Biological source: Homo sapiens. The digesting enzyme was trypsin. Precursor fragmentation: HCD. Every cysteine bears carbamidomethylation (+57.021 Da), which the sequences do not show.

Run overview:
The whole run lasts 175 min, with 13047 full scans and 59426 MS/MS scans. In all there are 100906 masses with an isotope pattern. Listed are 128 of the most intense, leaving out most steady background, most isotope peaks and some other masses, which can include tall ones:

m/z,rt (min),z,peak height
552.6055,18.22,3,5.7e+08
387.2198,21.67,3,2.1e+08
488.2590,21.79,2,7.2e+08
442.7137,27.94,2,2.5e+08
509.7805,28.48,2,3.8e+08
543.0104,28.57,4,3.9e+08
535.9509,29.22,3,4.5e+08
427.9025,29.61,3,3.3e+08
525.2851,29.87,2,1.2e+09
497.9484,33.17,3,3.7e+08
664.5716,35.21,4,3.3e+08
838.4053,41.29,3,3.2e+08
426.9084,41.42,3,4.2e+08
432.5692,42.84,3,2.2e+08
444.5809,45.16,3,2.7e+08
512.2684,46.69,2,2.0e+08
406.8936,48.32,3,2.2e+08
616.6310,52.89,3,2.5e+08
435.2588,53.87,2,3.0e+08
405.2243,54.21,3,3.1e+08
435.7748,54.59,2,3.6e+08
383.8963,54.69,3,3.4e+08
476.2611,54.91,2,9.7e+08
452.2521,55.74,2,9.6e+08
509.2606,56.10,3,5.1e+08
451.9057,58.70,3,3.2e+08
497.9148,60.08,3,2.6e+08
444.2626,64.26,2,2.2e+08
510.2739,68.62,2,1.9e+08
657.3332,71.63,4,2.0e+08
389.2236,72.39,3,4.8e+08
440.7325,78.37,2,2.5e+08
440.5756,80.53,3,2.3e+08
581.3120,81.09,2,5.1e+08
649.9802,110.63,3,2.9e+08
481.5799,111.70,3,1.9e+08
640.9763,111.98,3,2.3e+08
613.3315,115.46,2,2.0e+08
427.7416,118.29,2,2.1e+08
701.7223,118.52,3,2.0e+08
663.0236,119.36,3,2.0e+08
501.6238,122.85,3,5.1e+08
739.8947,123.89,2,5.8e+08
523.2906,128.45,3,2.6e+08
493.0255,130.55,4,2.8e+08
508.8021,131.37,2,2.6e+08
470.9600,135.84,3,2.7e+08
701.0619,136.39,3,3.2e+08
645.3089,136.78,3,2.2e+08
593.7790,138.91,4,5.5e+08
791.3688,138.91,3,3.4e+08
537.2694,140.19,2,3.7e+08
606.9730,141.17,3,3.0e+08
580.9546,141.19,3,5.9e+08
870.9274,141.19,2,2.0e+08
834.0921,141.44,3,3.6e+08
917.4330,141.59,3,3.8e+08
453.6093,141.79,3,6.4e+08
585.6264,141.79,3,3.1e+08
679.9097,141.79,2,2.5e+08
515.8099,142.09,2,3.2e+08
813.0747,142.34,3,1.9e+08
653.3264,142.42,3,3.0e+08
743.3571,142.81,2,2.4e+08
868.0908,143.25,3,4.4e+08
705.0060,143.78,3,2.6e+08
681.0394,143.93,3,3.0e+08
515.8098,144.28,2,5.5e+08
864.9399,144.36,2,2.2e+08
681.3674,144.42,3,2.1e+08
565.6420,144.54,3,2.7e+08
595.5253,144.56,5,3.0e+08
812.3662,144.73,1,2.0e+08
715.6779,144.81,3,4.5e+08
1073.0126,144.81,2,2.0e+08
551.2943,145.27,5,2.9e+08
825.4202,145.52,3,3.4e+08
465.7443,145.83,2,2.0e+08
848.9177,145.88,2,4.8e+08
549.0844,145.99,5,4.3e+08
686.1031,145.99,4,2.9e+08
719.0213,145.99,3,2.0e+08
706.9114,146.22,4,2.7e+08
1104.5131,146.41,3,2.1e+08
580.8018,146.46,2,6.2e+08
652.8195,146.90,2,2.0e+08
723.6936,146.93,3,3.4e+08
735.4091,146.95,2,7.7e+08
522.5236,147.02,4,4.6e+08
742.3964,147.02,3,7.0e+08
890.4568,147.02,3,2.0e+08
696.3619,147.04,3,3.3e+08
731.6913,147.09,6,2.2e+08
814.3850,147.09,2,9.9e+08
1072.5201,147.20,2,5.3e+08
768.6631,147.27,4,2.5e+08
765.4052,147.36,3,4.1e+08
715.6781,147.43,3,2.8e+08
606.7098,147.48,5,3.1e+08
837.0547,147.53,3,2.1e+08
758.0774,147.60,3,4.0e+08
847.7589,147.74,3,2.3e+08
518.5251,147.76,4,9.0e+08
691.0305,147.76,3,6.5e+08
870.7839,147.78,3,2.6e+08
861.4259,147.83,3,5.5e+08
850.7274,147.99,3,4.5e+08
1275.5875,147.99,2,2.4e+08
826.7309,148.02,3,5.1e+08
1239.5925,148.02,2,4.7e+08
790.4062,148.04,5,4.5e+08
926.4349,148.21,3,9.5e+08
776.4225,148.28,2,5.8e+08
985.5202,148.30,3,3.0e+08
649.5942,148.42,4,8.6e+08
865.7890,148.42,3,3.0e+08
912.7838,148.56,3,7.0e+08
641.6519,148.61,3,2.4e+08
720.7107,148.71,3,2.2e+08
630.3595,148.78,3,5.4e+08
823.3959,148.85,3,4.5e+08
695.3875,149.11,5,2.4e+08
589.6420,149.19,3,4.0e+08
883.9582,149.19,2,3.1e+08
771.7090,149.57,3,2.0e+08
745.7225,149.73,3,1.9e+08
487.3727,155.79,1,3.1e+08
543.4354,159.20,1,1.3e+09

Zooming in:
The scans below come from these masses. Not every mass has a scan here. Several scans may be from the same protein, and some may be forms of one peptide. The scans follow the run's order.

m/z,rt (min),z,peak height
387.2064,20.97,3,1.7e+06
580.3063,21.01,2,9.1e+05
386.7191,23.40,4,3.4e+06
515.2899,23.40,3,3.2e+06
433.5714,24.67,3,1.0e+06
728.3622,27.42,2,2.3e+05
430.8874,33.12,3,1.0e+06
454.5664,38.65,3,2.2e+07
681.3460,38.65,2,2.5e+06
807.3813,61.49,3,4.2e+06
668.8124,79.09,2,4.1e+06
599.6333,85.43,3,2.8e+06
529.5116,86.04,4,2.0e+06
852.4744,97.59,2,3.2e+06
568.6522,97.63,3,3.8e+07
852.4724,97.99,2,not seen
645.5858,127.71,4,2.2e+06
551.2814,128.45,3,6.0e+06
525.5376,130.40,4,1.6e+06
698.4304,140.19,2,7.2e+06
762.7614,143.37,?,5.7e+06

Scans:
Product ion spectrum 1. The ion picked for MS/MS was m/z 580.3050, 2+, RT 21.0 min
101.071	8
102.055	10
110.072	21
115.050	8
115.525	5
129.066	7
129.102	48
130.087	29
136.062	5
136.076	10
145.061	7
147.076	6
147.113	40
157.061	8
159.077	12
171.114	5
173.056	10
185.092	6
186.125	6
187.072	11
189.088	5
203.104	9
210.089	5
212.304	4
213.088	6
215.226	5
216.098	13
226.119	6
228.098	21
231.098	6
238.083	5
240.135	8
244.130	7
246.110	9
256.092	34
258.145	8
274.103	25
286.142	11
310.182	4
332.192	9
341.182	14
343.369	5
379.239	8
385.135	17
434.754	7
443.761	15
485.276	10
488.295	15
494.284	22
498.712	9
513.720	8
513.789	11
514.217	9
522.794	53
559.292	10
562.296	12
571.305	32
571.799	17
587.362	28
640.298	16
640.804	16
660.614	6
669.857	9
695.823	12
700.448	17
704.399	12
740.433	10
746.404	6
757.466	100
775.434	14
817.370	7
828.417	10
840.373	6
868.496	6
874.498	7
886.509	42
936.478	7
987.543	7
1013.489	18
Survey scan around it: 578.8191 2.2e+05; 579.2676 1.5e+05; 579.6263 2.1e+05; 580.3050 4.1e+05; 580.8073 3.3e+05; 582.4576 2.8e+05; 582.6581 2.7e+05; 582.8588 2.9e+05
Ion assignments: {"y7": 757.466, "y10++": 522.794, "y1-H2O": 129.102, "y8": 886.509, "y1": 147.113, "b3-H2O": 256.092, "precursor-H2O++": 571.305, "y1-NH3": 130.087, "y5": 587.362, "b3": 274.103, "y9++": 494.284, "b10": 1013.489, "b4-H2O": 385.135, "y6": 700.448, "precursor-NH3++": 571.799, "y8++": 443.761, "y4": 488.295, "int(GT)": 159.077, "y10-H2O++": 513.789, "int(EG)": 187.072, "Imm-E": 102.055, "b2": 173.056, "b8": 828.417, "y9-H2O++": 485.276, "y7-NH3": 740.433, "int(TE-CO)": 203.104, "y3": 332.192, "a3": 246.110, "y7++": 379.239, "Imm-Q": 101.071, "y2-NH3": 258.145, "a2": 145.061, "y8-H2O++": 434.754, "int(TE)": 231.098, "int(TE-H2O)": 213.088, "y8-H2O": 868.496, "int(GL)": 171.114}
Suggested sequence: DGTEGLVRGQK
How sure: 99%
Protein: ATP synthase F(1) complex subunit beta, mitochondrial (ATP5F1B, P06576)

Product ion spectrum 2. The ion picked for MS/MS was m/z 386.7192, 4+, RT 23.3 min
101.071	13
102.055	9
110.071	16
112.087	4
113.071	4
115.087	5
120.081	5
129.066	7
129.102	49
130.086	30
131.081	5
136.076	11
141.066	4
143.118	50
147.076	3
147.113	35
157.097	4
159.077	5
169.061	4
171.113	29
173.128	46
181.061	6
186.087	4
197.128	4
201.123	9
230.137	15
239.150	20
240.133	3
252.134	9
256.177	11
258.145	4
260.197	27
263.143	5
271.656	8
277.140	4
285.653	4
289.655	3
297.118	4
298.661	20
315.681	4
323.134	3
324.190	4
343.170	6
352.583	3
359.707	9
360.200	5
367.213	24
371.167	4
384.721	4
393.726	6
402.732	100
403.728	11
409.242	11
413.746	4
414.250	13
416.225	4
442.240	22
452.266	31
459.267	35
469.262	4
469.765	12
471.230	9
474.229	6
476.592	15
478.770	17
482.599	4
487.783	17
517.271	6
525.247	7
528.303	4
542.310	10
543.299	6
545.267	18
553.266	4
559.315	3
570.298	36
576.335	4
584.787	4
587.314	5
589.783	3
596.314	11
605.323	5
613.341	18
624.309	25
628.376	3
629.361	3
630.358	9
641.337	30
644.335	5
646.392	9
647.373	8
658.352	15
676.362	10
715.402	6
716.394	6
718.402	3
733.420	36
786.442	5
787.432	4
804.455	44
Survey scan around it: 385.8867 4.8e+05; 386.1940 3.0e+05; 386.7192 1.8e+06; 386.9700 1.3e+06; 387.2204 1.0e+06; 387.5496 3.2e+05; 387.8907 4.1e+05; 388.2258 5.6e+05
Ion assignments: {"y7++": 402.732, "int(AV-CO)": 143.118, "y1-H2O": 129.102, "y7": 804.455, "b5": 570.298, "y6": 733.420, "y1": 147.113, "y8++": 452.266, "y1-NH3": 130.086, "b6": 641.337, "int(AV)": 171.113, "y2": 260.197, "b6-NH3": 624.309, "y6++": 367.213, "b4": 442.240, "b2-NH3": 239.150, "a6": 613.341, "y9++": 487.783, "Imm-Q": 101.071, "b2": 256.177, "Imm-E": 102.055, "y5": 646.392, "int(REGQ)": 471.230, "y10-NH3++": 543.299, "y6-NH3": 716.394, "int(REG)": 343.170, "int(STRE)": 474.229, "y6-H2O": 715.402, "y7-H2O++": 393.726, "b2-NH3++": 120.081, "int(AS)": 159.077, "int(AS-CO)": 131.081, "y7-H2O": 786.442, "int(GQ)": 186.087, "b5++": 285.653, "y7-NH3": 787.432, "int(AS-H2O)": 141.066, "Imm-R-NH3": 112.087, "int(VAS)": 258.145, "int(ASTR)": 416.225, "b5-NH3++": 277.140, "y5-NH3": 629.361, "y5-H2O": 628.376, "int(VAS-H2O)": 240.133}
Suggested sequence: VREGQAVASTRELK
How sure: 99%
Protein: EVI5-like protein (EVI5L, Q96CN4)

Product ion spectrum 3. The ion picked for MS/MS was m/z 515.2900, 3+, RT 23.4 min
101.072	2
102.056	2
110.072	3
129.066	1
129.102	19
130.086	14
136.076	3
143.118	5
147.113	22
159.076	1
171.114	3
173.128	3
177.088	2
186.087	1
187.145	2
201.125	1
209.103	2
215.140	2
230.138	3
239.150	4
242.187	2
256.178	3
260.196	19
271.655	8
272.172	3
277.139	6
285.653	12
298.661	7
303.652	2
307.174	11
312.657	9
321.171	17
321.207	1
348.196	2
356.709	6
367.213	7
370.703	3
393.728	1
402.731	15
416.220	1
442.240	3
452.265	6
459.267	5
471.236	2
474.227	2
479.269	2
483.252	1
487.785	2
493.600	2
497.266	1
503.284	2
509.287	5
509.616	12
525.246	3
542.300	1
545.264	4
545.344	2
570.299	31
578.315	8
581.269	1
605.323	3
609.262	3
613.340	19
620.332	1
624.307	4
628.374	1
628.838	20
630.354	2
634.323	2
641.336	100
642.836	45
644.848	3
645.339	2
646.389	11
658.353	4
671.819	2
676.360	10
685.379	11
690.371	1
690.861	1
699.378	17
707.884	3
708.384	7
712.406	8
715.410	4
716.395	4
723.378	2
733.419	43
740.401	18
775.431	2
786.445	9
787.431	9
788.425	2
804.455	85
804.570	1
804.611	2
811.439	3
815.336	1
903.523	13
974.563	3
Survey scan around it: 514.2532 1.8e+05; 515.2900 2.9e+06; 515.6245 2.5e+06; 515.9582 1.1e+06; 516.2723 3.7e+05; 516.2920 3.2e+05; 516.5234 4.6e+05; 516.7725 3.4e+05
Same neutral mass as scan 2, at another charge and at about the same time. The peaks in common include that scan's y2, y5, y6, y6++, y7, y7++, y8++ and y9++.
Ion assignments: {"b6": 641.336, "y7": 804.455, "b12++": 642.836, "y6": 733.419, "b5": 570.299, "y1": 147.113, "y2": 260.196, "y1-H2O": 129.102, "a6": 613.340, "b7": 740.401, "b6++": 321.171, "b13++": 699.378, "y7++": 402.731, "y1-NH3": 130.086, "y8": 903.523, "b5++": 285.653, "precursor-NH3+++": 509.616, "y5": 646.389, "b6-NH3++": 312.657, "y7-H2O": 786.445, "y7-NH3": 787.431, "a7": 712.406, "b11++": 578.315, "y6++": 367.213, "y8++": 452.265, "b5-NH3++": 277.139, "int(AV-CO)": 143.118, "precursor-H2O+++": 509.287, "b6-NH3": 624.307, "y6-NH3": 716.395, "y6-H2O": 715.410, "b2-NH3": 239.150, "b7++": 370.703, "y9": 974.563, "b2": 256.178, "b8": 811.439, "int(AV)": 171.114, "b4": 442.240, "y12++": 644.848, "Imm-Q": 101.072, "int(STRE)": 474.227, "Imm-E": 102.056, "y9++": 487.785, "y4": 545.344, "y2-H2O": 242.187, "b12-NH3++": 634.323, "y9-NH3++": 479.269, "b7-NH3": 723.378, "a5": 542.300, "int(AS)": 159.076, "b13-H2O++": 690.371, "y7-H2O++": 393.728, "b13-NH3++": 690.861, "int(GQ)": 186.087, "y5-H2O": 628.374}
Suggested sequence: VREGQAVASTRELK
How sure: 99%
Protein: EVI5-like protein (EVI5L, Q96CN4)

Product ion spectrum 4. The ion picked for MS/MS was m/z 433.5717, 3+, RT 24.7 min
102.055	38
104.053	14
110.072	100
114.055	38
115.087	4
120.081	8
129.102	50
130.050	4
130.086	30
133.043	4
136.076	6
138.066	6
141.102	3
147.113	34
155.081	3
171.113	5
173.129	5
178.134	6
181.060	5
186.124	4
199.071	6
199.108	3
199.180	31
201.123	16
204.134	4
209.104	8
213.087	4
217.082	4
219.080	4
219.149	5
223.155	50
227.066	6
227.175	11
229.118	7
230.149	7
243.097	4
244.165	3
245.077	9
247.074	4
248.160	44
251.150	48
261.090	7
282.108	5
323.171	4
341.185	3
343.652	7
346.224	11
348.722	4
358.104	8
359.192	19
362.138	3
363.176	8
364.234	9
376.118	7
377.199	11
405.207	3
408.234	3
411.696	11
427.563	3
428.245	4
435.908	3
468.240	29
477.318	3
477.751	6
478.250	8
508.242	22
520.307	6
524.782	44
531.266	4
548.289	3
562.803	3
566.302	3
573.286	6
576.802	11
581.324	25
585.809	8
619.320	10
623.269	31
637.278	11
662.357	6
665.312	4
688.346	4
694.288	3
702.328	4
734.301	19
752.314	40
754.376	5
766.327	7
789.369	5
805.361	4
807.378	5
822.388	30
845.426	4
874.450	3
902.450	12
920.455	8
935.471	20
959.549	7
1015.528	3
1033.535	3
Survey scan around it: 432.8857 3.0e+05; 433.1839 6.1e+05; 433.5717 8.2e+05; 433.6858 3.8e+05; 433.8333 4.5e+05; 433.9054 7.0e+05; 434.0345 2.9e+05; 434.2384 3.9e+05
Ion assignments: {"Imm-H": 110.072, "y1-H2O": 129.102, "a2": 223.155, "b2": 251.150, "y10++": 524.782, "y1": 147.113, "y1-NH3": 130.086, "y8": 822.388, "y9++": 468.240, "y11++": 581.324, "y9": 935.471, "b3-H2O": 346.224, "b11++": 576.802, "y8++": 411.696, "b3": 364.234, "y7": 662.357, "Imm-C(cam)": 133.043, "y7-NH3++": 323.171, "y2": 204.134, "int(ICTR)": 531.266, "y2-H2O": 186.124, "y8-NH3": 805.361, "b4": 477.318, "precursor-H2O+++": 427.563, "y5": 405.207, "b10++": 548.289}
Suggested sequence: HLIICTRGSGGK
How sure: 99%
Protein: Ras-specific guanine nucleotide-releasing factor 1 (RASGRF1, Q13972)

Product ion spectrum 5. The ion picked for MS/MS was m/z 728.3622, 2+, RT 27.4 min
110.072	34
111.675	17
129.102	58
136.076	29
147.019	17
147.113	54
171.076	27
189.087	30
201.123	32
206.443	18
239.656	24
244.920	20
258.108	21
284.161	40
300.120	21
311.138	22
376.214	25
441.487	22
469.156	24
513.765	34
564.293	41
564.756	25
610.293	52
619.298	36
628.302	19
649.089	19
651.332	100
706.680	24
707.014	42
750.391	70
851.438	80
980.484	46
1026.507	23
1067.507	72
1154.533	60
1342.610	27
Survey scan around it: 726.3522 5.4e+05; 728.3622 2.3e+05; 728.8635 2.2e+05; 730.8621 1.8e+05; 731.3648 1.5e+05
Ion assignments: {"y7": 651.332, "y9": 851.438, "y11": 1067.507, "y8": 750.391, "y12": 1154.533, "y1-H2O": 129.102, "y1": 147.113, "y10": 980.484, "y6": 564.293, "b3-H2O": 284.161, "y13-H2O++": 619.298, "b2": 201.123, "y14": 1342.610, "y4": 376.214, "y13++": 628.302}
Suggested sequence: LSTSSETVSSTAASK
How sure: 99%
Protein: Neuronal tyrosine-phosphorylated phosphoinositide-3-kinase adapter 2 (NYAP2, Q9P242)

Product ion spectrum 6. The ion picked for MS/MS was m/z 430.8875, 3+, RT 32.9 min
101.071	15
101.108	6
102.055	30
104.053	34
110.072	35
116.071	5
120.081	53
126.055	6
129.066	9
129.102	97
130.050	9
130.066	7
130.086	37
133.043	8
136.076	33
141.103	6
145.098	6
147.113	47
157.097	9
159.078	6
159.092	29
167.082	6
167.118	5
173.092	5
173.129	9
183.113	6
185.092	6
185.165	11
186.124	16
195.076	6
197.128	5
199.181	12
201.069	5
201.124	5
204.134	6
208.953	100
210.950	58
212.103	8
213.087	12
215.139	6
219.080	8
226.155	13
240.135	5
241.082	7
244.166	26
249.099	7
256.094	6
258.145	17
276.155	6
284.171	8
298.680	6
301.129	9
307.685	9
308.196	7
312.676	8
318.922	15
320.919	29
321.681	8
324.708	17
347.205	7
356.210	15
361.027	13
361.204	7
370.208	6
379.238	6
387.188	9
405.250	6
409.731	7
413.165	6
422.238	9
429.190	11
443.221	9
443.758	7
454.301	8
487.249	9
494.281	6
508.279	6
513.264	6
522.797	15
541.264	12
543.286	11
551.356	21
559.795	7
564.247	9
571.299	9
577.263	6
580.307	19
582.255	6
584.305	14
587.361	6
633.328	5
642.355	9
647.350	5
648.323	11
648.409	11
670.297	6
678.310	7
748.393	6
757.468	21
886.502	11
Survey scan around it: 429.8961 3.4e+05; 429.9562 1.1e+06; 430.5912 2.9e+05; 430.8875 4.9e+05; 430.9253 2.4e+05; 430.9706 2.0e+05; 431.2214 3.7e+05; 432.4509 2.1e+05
Compared with scan 1, this peptide measures about 131.05 Da heavier. The peaks in common include that scan's y1, y5, y7, y7++, y8, y8++, y9++ and y10++.
Ion assignments: {"y1-H2O": 129.102, "y1": 147.113, "y1-NH3": 130.086, "Imm-M": 104.053, "Imm-E": 102.055, "y7": 757.468, "y11++": 580.307, "y2-NH3": 258.145, "Imm-Q": 101.071, "y10++": 522.797, "y8": 886.502, "y11-H2O++": 571.299, "a2": 219.080, "y8++": 443.758, "y9++": 494.281, "y5": 587.361, "Imm-K": 101.108, "y7++": 379.238}
Suggested sequence: MDGTEGLVRGQK
How sure: 99%
Protein: ATP synthase F(1) complex subunit beta, mitochondrial (ATP5F1B, P06576)

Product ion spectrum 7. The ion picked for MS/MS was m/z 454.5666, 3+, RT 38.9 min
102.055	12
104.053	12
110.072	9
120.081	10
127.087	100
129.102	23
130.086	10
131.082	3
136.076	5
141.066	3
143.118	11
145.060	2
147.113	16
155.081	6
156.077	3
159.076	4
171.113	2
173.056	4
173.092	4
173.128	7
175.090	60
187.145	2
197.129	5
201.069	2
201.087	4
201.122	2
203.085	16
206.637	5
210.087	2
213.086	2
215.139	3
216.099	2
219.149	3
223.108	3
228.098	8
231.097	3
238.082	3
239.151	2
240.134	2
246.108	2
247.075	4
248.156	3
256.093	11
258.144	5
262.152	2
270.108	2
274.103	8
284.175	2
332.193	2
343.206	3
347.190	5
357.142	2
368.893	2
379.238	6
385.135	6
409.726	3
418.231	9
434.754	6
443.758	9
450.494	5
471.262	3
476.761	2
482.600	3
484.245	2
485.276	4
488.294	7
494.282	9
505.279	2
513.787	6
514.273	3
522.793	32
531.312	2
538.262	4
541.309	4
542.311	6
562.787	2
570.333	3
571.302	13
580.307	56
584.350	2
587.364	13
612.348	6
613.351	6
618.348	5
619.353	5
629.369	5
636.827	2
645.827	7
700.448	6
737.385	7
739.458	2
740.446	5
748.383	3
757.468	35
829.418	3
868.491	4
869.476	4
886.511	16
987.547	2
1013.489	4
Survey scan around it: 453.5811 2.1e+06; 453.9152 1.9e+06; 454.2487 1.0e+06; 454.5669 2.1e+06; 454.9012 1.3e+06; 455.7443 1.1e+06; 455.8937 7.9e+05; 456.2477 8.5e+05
Compared with scan 6, the neutral mass is about 71.04 Da heavier. Shared peaks include scan 6's y5, y7, y7++, y8, y8++, y9++, y10++ and y11++.
Ion assignments: {"a2": 175.090, "y11++": 580.307, "y7": 757.468, "y10++": 522.793, "y1-H2O": 129.102, "y1": 147.113, "y8": 886.511, "b2": 203.085, "y5": 587.364, "y11-H2O++": 571.302, "Imm-E": 102.055, "Imm-M": 104.053, "int(DGT-H2O)": 256.093, "int(GL-CO)": 143.118, "y1-NH3": 130.086, "y8++": 443.758, "y9++": 494.282, "int(DGT)": 274.103, "y12++": 645.827, "y4": 488.294, "y8-H2O++": 434.754, "y7++": 379.238, "y10-H2O++": 513.787, "y6": 700.448, "y7-NH3": 740.446, "y2-NH3": 258.144, "int(MD)": 247.075, "int(DG)": 173.056, "int(GT)": 159.076, "y9-H2O++": 485.276, "y8-NH3": 869.476, "y5-NH3": 570.333, "int(GT-CO)": 131.082, "y4-NH3": 471.262, "int(GT-H2O)": 141.066, "int(TE)": 231.097, "int(TE-H2O)": 213.086, "y3": 332.193, "int(DG-CO)": 145.060, "y12-H2O++": 636.827, "int(GL)": 171.113}
Suggested sequence: AMDGTEGLVRGQK
How sure: 99%
Protein: ATP synthase F(1) complex subunit beta, mitochondrial (ATP5F1B, P06576)

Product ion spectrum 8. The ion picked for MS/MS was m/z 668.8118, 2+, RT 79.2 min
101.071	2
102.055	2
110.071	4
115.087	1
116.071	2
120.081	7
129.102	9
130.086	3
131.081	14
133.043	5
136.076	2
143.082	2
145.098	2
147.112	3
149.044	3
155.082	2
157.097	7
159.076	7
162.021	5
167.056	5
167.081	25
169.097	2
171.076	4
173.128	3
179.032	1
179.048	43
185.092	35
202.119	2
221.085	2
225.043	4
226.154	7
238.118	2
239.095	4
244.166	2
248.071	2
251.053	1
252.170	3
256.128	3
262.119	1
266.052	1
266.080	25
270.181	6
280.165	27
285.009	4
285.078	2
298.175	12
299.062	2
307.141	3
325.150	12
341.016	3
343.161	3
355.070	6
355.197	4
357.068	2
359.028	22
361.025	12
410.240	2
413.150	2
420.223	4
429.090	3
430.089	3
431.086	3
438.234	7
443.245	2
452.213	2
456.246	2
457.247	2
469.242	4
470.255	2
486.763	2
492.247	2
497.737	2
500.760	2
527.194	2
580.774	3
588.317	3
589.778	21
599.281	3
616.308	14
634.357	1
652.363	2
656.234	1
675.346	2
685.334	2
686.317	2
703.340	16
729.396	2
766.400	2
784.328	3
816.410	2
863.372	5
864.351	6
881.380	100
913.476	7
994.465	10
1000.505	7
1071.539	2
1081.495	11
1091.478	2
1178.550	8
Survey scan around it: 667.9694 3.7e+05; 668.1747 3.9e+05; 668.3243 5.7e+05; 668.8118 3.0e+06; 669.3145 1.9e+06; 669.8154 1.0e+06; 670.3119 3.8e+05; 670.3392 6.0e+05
Ion assignments: {"y7": 881.380, "y1": 179.048, "int(PS)": 185.092, "int(PSI-H2O)": 280.165, "int(PS-H2O)": 167.081, "y2": 266.080, "y10++": 589.778, "int(PKENFS)": 703.340, "a2": 131.081, "int(PKENF)": 616.308, "b4-H2O": 325.150, "int(PSI)": 298.175, "y9": 1081.495, "y8": 994.465, "y10": 1178.550, "b5-H2O": 438.234, "Imm-F": 120.081, "int(PK)": 226.154, "int(PS-CO)": 157.097, "b2": 159.076, "y7-NH3": 864.351, "Imm-C(cam)": 133.043, "y7-H2O": 863.372, "int(PKE)": 355.197, "int(PKEN)": 469.242, "y10-H2O++": 580.774, "b4": 343.161, "y6": 784.328, "b3": 256.128, "y3": 413.150, "y2-H2O": 248.071, "b3-H2O": 238.118, "y4": 527.194, "y8++": 497.737, "Imm-E": 102.055, "int(PSIPKE)": 652.363, "b10": 1071.539, "b5": 456.246, "int(AP)": 169.097, "int(NF)": 262.119, "y5": 656.234}
Suggested sequence: SAPSIPKENFSC
How sure: 99%
Protein: Malate dehydrogenase, cytoplasmic (MDH1, P40925)

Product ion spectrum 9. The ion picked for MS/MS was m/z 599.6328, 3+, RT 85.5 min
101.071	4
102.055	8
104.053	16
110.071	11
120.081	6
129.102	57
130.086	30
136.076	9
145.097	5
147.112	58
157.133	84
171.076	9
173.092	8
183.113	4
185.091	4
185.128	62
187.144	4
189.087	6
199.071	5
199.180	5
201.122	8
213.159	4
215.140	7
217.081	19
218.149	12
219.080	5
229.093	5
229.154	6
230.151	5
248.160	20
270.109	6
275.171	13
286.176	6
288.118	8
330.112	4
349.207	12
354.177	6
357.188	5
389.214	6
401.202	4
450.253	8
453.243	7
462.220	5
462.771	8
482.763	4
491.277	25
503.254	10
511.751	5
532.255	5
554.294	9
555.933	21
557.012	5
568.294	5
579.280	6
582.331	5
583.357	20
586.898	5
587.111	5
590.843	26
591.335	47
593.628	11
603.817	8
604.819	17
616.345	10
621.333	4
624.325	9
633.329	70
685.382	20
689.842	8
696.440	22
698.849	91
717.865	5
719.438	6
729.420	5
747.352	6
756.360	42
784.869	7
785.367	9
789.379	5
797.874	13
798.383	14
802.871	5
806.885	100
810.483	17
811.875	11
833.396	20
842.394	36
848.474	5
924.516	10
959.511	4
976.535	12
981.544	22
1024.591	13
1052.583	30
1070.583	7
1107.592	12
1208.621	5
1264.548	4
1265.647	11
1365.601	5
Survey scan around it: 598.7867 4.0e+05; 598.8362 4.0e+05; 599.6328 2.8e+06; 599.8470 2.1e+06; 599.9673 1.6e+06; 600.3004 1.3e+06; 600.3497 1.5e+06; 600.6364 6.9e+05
Ion assignments: {"y14++": 806.885, "y12++": 698.849, "a2": 157.133, "y11++": 633.329, "b2": 185.128, "y1": 147.112, "y1-H2O": 129.102, "y13++": 756.360, "y1-NH3": 130.086, "y2": 248.160, "y15-H2O++": 833.396, "int(TD)": 217.081, "y10++": 604.819, "Imm-M": 104.053, "y14-H2O++ 13C": 798.383, "y14-H2O++": 797.874, "y3": 349.207, "y8": 976.535, "y11": 1265.647, "precursor-H2O+++": 593.628, "y11-H2O++": 624.325, "y9++": 554.294, "y12-H2O++": 689.842, "int(ATD)": 288.118, "int(AT)": 173.092, "y4": 450.253, "Imm-E": 102.055, "int(IT)": 215.140, "y13-H2O++": 747.352, "int(ATD-H2O)": 270.109, "y6": 719.438, "int(TD-CO)": 189.087, "b3": 286.176, "int(TD-H2O)": 199.071, "y10": 1208.621, "y7": 848.474, "y2-H2O": 230.151, "int(AT-CO)": 145.097, "int(IT-CO)": 187.144, "y8-NH3": 959.511, "Imm-Q": 101.071, "b4": 401.202}
Suggested sequence: LATDMGTMQERITTTK
How sure: 99%
Protein: ATP synthase F(1) complex subunit beta, mitochondrial (ATP5F1B, P06576)

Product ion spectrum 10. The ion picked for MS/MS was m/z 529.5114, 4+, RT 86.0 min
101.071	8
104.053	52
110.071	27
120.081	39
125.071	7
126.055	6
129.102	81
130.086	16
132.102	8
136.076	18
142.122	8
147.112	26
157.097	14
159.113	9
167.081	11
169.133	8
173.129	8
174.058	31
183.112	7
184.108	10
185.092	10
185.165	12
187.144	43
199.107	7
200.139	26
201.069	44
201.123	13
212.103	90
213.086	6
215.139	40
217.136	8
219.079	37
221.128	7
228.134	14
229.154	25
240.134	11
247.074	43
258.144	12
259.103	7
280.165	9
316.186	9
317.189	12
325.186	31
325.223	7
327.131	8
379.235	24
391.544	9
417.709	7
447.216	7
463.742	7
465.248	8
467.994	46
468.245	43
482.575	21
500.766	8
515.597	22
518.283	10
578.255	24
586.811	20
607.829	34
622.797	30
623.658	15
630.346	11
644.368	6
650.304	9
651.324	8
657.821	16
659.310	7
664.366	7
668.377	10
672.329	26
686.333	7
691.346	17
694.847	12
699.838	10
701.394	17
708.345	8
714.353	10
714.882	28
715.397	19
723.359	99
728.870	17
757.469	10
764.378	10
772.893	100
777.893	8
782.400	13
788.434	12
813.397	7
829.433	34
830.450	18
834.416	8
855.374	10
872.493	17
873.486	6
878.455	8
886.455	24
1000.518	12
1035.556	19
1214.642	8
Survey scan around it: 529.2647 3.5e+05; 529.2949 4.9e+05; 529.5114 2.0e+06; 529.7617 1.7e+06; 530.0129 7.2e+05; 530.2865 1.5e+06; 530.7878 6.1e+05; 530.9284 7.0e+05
Ion assignments: {"y14++": 772.893, "y13++": 723.359, "y1-H2O": 129.102, "Imm-M": 104.053, "y17++++": 467.994, "y17++++ 13C": 468.245, "b2": 247.074, "a2": 219.079, "y15++": 829.433, "int(PNI)": 325.186, "Imm-H": 110.071, "y1": 147.112, "y16++": 886.455, "y7++": 379.235, "y14+++": 515.597, "y13+++": 482.575, "y10++": 586.811, "y9": 1035.556, "Imm-Y": 136.076, "y8": 872.493, "y1-NH3": 130.086, "y17+++": 623.658, "y2-NH3": 258.144, "y12++": 694.847, "y9++": 518.283, "y14-NH3++": 764.378, "y13-H2O++": 714.353, "y7": 757.469, "y10+++": 391.544, "int(DPN)": 327.131, "Imm-Q": 101.071, "y12-NH3++": 686.333}
Suggested sequence: MDPNIVGSEHYDVARGVQK
How sure: 99%
Protein: ATP synthase F(1) complex subunit beta, mitochondrial (ATP5F1B, P06576)

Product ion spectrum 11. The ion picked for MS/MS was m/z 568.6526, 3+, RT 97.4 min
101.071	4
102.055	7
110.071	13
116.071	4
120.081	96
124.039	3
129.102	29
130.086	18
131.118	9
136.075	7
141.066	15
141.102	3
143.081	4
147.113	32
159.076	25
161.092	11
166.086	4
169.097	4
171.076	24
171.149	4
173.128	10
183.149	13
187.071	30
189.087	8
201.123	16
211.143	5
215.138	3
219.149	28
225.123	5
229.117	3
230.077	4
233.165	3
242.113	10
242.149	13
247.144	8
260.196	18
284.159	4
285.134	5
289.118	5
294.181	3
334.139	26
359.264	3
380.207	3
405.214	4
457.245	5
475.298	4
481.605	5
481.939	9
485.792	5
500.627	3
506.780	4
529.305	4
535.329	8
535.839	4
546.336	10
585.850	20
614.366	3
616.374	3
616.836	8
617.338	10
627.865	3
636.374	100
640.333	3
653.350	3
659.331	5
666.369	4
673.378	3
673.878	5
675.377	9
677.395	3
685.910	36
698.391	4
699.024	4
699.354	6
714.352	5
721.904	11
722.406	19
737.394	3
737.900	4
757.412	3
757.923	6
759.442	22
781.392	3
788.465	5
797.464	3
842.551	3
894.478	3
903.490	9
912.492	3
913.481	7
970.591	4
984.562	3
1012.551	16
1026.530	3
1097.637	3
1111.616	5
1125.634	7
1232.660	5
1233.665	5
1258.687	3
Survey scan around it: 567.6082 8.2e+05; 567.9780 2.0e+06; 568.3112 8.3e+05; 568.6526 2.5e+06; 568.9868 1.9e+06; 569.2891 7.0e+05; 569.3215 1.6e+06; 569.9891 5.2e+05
Ion assignments: {"y12++": 636.374, "Imm-F": 120.081, "y13++": 685.910, "y1": 147.113, "b2": 187.071, "y1-H2O": 129.102, "int(FV-CO)": 219.149, "b3": 334.139, "a2": 159.076, "y14++": 759.442, "y11++": 585.850, "y2": 260.196, "y1-NH3": 130.086, "int(VT)": 201.123, "int(AAV)": 242.149, "int(VT-CO)": 173.128, "int(FV)": 247.144, "y10++": 535.329, "Imm-E": 102.055, "y9++": 485.792, "Imm-Q": 101.071, "int(AA)": 143.081, "y3": 359.264, "y12-NH3++": 627.865, "y13-NH3++": 677.395}
Suggested sequence: GEFVTTVQQRGAAVIK
How sure: 99%
Protein: Malate dehydrogenase, cytoplasmic (MDH1, P40925)

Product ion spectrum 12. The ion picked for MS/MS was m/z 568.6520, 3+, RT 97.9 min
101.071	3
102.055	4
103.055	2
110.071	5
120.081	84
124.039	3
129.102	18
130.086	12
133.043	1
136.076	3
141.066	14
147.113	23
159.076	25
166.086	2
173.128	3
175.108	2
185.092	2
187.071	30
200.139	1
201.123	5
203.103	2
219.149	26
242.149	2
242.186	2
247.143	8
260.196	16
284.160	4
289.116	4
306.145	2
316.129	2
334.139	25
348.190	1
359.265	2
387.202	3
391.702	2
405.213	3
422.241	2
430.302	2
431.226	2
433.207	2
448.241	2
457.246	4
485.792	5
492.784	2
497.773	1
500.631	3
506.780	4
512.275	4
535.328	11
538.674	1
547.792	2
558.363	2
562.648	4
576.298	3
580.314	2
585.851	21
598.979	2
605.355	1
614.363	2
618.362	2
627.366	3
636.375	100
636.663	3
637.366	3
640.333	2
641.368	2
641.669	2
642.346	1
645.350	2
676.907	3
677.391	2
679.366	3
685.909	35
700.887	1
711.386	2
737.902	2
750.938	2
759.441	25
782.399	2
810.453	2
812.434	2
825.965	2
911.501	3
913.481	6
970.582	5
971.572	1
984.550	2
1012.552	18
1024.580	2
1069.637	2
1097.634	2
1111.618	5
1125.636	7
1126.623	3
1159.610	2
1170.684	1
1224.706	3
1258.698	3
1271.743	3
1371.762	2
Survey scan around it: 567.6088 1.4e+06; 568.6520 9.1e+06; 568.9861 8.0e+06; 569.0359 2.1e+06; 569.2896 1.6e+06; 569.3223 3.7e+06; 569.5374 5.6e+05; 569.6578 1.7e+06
Same precursor as scan 11. Shared peaks include scan 11's y2, y3, y9++, y10++, y11++, y12++, y13++ and y14++.
Ion assignments: {"y12++": 636.375, "Imm-F": 120.081, "y13++": 685.909, "b2": 187.071, "int(FV-CO)": 219.149, "y14++": 759.441, "b3": 334.139, "a2": 159.076, "y1": 147.113, "y11++": 585.851, "y1-H2O": 129.102, "y2": 260.196, "y1-NH3": 130.086, "y10++": 535.328, "int(FV)": 247.143, "int(VT)": 201.123, "y9": 970.582, "y9++": 485.792, "Imm-E": 102.055, "precursor-H2O+++": 562.648, "int(VT-CO)": 173.128, "a4": 405.213, "y12": 1271.743, "y12-H2O++": 627.366, "y13-H2O++": 676.907, "Imm-Q": 101.071, "b4": 433.207, "y13-NH3++": 677.391, "y10": 1069.637, "int(TT-H2O)": 185.092, "y2-H2O": 242.186, "int(TT-CO)": 175.108, "y3": 359.265, "a3": 306.145, "int(AAV)": 242.149, "b3-H2O": 316.129, "int(TT)": 203.103, "y4": 430.302, "y6": 558.363, "y11": 1170.684, "int(FVT)": 348.190}
Suggested sequence: GEFVTTVQQRGAAVIK
How sure: 99%
Protein: Malate dehydrogenase, cytoplasmic (MDH1, P40925)

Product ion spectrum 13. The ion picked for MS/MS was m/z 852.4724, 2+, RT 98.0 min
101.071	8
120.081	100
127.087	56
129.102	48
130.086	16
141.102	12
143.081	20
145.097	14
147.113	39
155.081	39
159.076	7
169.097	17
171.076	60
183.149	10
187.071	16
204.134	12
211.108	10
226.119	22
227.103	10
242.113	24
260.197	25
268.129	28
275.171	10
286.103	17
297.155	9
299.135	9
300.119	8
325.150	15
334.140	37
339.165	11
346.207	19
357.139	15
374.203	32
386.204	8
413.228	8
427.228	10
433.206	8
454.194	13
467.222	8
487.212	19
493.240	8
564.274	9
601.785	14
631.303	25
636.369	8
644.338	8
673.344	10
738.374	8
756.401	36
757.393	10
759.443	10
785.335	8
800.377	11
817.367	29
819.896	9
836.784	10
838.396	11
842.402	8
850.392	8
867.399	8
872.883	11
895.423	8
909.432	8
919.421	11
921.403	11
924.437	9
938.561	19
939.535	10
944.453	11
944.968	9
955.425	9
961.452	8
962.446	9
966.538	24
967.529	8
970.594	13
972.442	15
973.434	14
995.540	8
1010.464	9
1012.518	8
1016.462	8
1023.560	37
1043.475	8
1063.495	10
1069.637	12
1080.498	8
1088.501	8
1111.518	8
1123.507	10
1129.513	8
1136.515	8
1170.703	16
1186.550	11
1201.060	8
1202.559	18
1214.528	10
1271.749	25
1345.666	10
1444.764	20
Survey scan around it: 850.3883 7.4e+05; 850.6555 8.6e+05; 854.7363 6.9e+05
Same neutral mass as scan 12, at another charge and at about the same time. Recurring here: scan 12's y1, y2, y9, y10, y11, y12, y12++ and y14++.
Ion assignments: {"Imm-F": 120.081, "y1-H2O": 129.102, "y1": 147.113, "b3": 334.140, "y12": 1271.749, "y2": 260.197, "b14": 1444.764, "y1-NH3": 130.086, "y11": 1170.703, "b2": 187.071, "y9": 970.594, "y10": 1069.637, "y14++": 759.443, "b13": 1345.666, "b13++": 673.344, "b4": 433.206, "Imm-Q": 101.071, "y12++": 636.369, "int(QQR)": 413.228, "a2": 159.076}
Suggested sequence: GEFVTTVQQRGAAVIK
How sure: 99%
Protein: Malate dehydrogenase, cytoplasmic (MDH1, P40925)

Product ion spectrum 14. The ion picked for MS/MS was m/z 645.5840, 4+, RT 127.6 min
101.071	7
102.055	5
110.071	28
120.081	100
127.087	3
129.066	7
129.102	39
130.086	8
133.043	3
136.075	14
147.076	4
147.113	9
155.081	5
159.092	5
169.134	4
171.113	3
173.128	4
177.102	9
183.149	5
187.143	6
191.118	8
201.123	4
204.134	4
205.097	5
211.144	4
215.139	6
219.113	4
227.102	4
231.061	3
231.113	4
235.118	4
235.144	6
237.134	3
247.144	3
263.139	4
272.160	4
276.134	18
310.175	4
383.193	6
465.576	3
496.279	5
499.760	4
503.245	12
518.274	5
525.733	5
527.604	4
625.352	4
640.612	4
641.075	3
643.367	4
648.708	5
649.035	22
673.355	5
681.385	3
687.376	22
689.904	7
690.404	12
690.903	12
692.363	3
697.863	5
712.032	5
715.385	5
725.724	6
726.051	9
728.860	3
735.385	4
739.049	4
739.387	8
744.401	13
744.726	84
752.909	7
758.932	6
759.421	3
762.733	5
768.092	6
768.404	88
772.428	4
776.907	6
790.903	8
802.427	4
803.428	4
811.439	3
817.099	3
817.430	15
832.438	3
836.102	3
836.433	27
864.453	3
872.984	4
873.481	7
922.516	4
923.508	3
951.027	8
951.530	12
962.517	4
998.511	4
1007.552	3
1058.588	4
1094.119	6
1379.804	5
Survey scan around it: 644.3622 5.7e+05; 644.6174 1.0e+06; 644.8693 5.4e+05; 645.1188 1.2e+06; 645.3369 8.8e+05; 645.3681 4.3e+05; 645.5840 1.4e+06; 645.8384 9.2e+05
Ion assignments: {"Imm-F": 120.081, "y1-H2O": 129.102, "Imm-H": 110.071, "y5": 503.245, "y1": 147.113, "b12++": 790.903, "y1-NH3": 130.086, "Imm-Q": 101.071, "int(PEVG)": 383.193, "Imm-E": 102.055, "y7": 673.355, "int(PEVGI)": 496.279, "b11++": 697.863, "Imm-W": 159.092, "y10": 998.511, "b12+++": 527.604, "y2": 204.134, "y10++": 499.760, "precursor-NH3++++": 641.075, "b11+++": 465.576}
Suggested sequence: SRQIRQFHFHGWPEVGIPSDGK with an M+1 precursor
How sure: 85%
Protein: Receptor-type tyrosine-protein phosphatase alpha (PTPRA, P18433)

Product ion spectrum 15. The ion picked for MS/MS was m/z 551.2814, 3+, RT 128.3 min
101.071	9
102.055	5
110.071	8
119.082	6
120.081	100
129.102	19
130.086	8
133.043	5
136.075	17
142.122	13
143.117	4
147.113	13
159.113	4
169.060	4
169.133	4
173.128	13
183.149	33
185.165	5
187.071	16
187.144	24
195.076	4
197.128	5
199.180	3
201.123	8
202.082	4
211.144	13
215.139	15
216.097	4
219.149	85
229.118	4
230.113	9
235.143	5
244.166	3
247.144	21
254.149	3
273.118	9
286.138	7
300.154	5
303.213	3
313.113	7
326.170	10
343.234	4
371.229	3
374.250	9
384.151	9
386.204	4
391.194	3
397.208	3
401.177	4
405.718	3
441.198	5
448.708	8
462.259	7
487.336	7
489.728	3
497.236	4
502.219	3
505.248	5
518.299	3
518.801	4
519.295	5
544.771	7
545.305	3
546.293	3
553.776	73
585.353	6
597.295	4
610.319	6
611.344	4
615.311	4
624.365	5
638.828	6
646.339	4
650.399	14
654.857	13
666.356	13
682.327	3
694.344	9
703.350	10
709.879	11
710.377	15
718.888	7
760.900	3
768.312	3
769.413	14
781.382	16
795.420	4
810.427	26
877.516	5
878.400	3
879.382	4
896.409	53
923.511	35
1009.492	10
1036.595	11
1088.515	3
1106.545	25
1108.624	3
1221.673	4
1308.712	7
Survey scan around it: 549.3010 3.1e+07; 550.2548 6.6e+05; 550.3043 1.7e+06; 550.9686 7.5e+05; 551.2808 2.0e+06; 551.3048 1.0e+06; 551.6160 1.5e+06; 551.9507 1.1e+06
Ion assignments: {"Imm-F": 120.081, "a2": 219.149, "y9++": 553.776, "y7": 896.409, "int(LP-CO)": 183.149, "y9": 1106.545, "b2": 247.144, "y1-H2O": 129.102, "y6": 781.382, "int(EG)": 187.071, "y5": 666.356, "y1": 147.113, "int(LP)": 211.144, "y12++": 703.350, "y8": 1009.492, "int(PIN(+0.98))": 326.170, "y12-H2O++": 694.344, "y7++": 448.708, "int(VE-CO)": 201.123, "y1-NH3": 130.086, "int(VEG)": 286.138, "y9-H2O++": 544.771, "y10++": 610.319, "y11++": 638.828, "int(EGL)": 300.154, "y8++": 505.248, "int(PIN(+0.98)D)": 441.198, "Imm-E": 102.055, "int(VE)": 229.118, "y7-NH3": 879.382, "int(EG-H2O)": 169.060, "a5": 518.299, "b5": 546.293, "y6++": 391.194, "y7-H2O": 878.400, "int(EGLP)": 397.208}
Suggested sequence: FVEGLPIN(+0.98)DFSREK
How sure: 99%
Protein: Malate dehydrogenase, cytoplasmic (MDH1, P40925)

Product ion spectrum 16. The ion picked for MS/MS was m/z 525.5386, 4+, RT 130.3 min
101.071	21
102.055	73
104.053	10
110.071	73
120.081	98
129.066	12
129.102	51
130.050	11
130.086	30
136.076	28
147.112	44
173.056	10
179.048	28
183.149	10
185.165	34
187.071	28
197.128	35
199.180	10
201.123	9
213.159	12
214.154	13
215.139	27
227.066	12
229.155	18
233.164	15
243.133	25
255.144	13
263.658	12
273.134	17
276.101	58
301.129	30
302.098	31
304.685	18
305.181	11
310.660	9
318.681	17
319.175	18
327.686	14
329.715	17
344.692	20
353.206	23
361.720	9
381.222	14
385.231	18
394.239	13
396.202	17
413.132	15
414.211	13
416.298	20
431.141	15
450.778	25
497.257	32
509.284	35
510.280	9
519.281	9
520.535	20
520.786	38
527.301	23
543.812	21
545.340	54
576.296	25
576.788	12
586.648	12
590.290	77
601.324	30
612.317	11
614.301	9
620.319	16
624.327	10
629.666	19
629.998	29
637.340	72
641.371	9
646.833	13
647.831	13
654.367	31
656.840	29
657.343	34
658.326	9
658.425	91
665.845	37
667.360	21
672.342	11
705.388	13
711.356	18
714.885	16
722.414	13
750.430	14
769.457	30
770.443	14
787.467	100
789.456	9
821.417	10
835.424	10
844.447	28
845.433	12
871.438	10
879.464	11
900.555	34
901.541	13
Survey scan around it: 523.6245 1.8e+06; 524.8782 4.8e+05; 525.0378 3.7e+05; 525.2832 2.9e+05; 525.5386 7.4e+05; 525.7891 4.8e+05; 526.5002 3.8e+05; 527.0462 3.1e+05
Ion assignments: {"y6": 787.467, "y5": 658.425, "b10-H2O++": 590.290, "Imm-E": 102.055, "b5-NH3": 637.340, "y4": 545.340, "y1-H2O": 129.102, "y1": 147.112, "precursor-NH3++++": 520.786, "y11++": 665.845, "b4-NH3": 509.284, "y11-H2O++ 13C": 657.343, "y7": 900.555, "b8-H2O++": 497.257, "b5": 654.367, "int(EDG)": 302.098, "y6-H2O": 769.457, "y10++": 601.324, "y1-NH3": 130.086, "y11-H2O++": 656.840, "int(GE)": 187.071, "int(IE-CO)": 215.139, "y7++": 450.778, "int(IE)": 243.133, "a1": 101.071, "y9++": 543.812, "y3": 416.298, "precursor-H2O++++": 520.535, "y6-H2O++": 385.231, "b12-H2O++": 711.356, "b5-NH3++": 319.175, "b5-H2O++": 318.681, "y5++": 329.715, "int(EDGE)": 431.141, "b5++": 327.686, "b3-NH3": 381.222, "b6-NH3": 750.430, "y6-NH3": 770.443, "y6++": 394.239, "a2": 214.154, "b11-H2O++": 646.833, "b4-NH3++": 255.144, "b4++": 263.658, "b7-NH3": 879.464, "int(DG)": 173.056}
Suggested sequence: QLRQQIEDGEIEIERLK with an M+2 precursor
How sure: 99%
Protein: Ras-specific guanine nucleotide-releasing factor 1 (RASGRF1, Q13972)

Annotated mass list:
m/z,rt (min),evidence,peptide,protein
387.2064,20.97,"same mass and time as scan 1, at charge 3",DGTEGLVRGQK,ATP5F1B
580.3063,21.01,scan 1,DGTEGLVRGQK,ATP5F1B
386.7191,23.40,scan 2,VREGQAVASTRELK,EVI5L
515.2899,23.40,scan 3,VREGQAVASTRELK,EVI5L
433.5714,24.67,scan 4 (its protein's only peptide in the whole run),HLIICTRGSGGK,RASGRF1 (rests on one peptide)
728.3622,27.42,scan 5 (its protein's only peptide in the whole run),LSTSSETVSSTAASK,NYAP2 (rests on one peptide)
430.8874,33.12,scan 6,MDGTEGLVRGQK,ATP5F1B
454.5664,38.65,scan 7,AMDGTEGLVRGQK,ATP5F1B
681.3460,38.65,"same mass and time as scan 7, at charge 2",AMDGTEGLVRGQK,ATP5F1B
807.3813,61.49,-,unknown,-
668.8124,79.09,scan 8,SAPSIPKENFSC,MDH1
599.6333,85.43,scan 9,LATDMGTMQERITTTK,ATP5F1B
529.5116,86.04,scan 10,MDPNIVGSEHYDVARGVQK,ATP5F1B
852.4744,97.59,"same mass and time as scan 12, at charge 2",GEFVTTVQQRGAAVIK,MDH1
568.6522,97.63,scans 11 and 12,GEFVTTVQQRGAAVIK,MDH1
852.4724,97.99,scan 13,GEFVTTVQQRGAAVIK,MDH1
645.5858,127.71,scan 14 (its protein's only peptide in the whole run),SRQIRQFHFHGWPEVGIPSDGK with an M+1 precursor,PTPRA (rests on one peptide)
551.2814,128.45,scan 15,FVEGLPIN(+0.98)DFSREK,MDH1
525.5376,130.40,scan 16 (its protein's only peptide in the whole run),QLRQQIEDGEIEIERLK with an M+2 precursor,RASGRF1 (rests on one peptide)
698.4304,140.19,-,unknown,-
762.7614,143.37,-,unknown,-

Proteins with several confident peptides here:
- Scans 1, 6, 7, 9 and 10: 5 peptides of ATP synthase F(1) complex subunit beta, mitochondrial (ATP5F1B, P06576). These scans cover residues 112-124, 335-350 and 408-426 of its 529 residues.
- Scans 4 and 16: 2 peptides of Ras-specific guanine nucleotide-releasing factor 1 (RASGRF1, Q13972). These scans cover residues 159-175 and 498-509 of its 1273 residues.
- Scans 8, 11, 12, 13 and 15: 3 peptides of Malate dehydrogenase, cytoplasmic (MDH1, P40925). These scans cover residues 143-154, 221-236 and 299-312 of its 334 residues.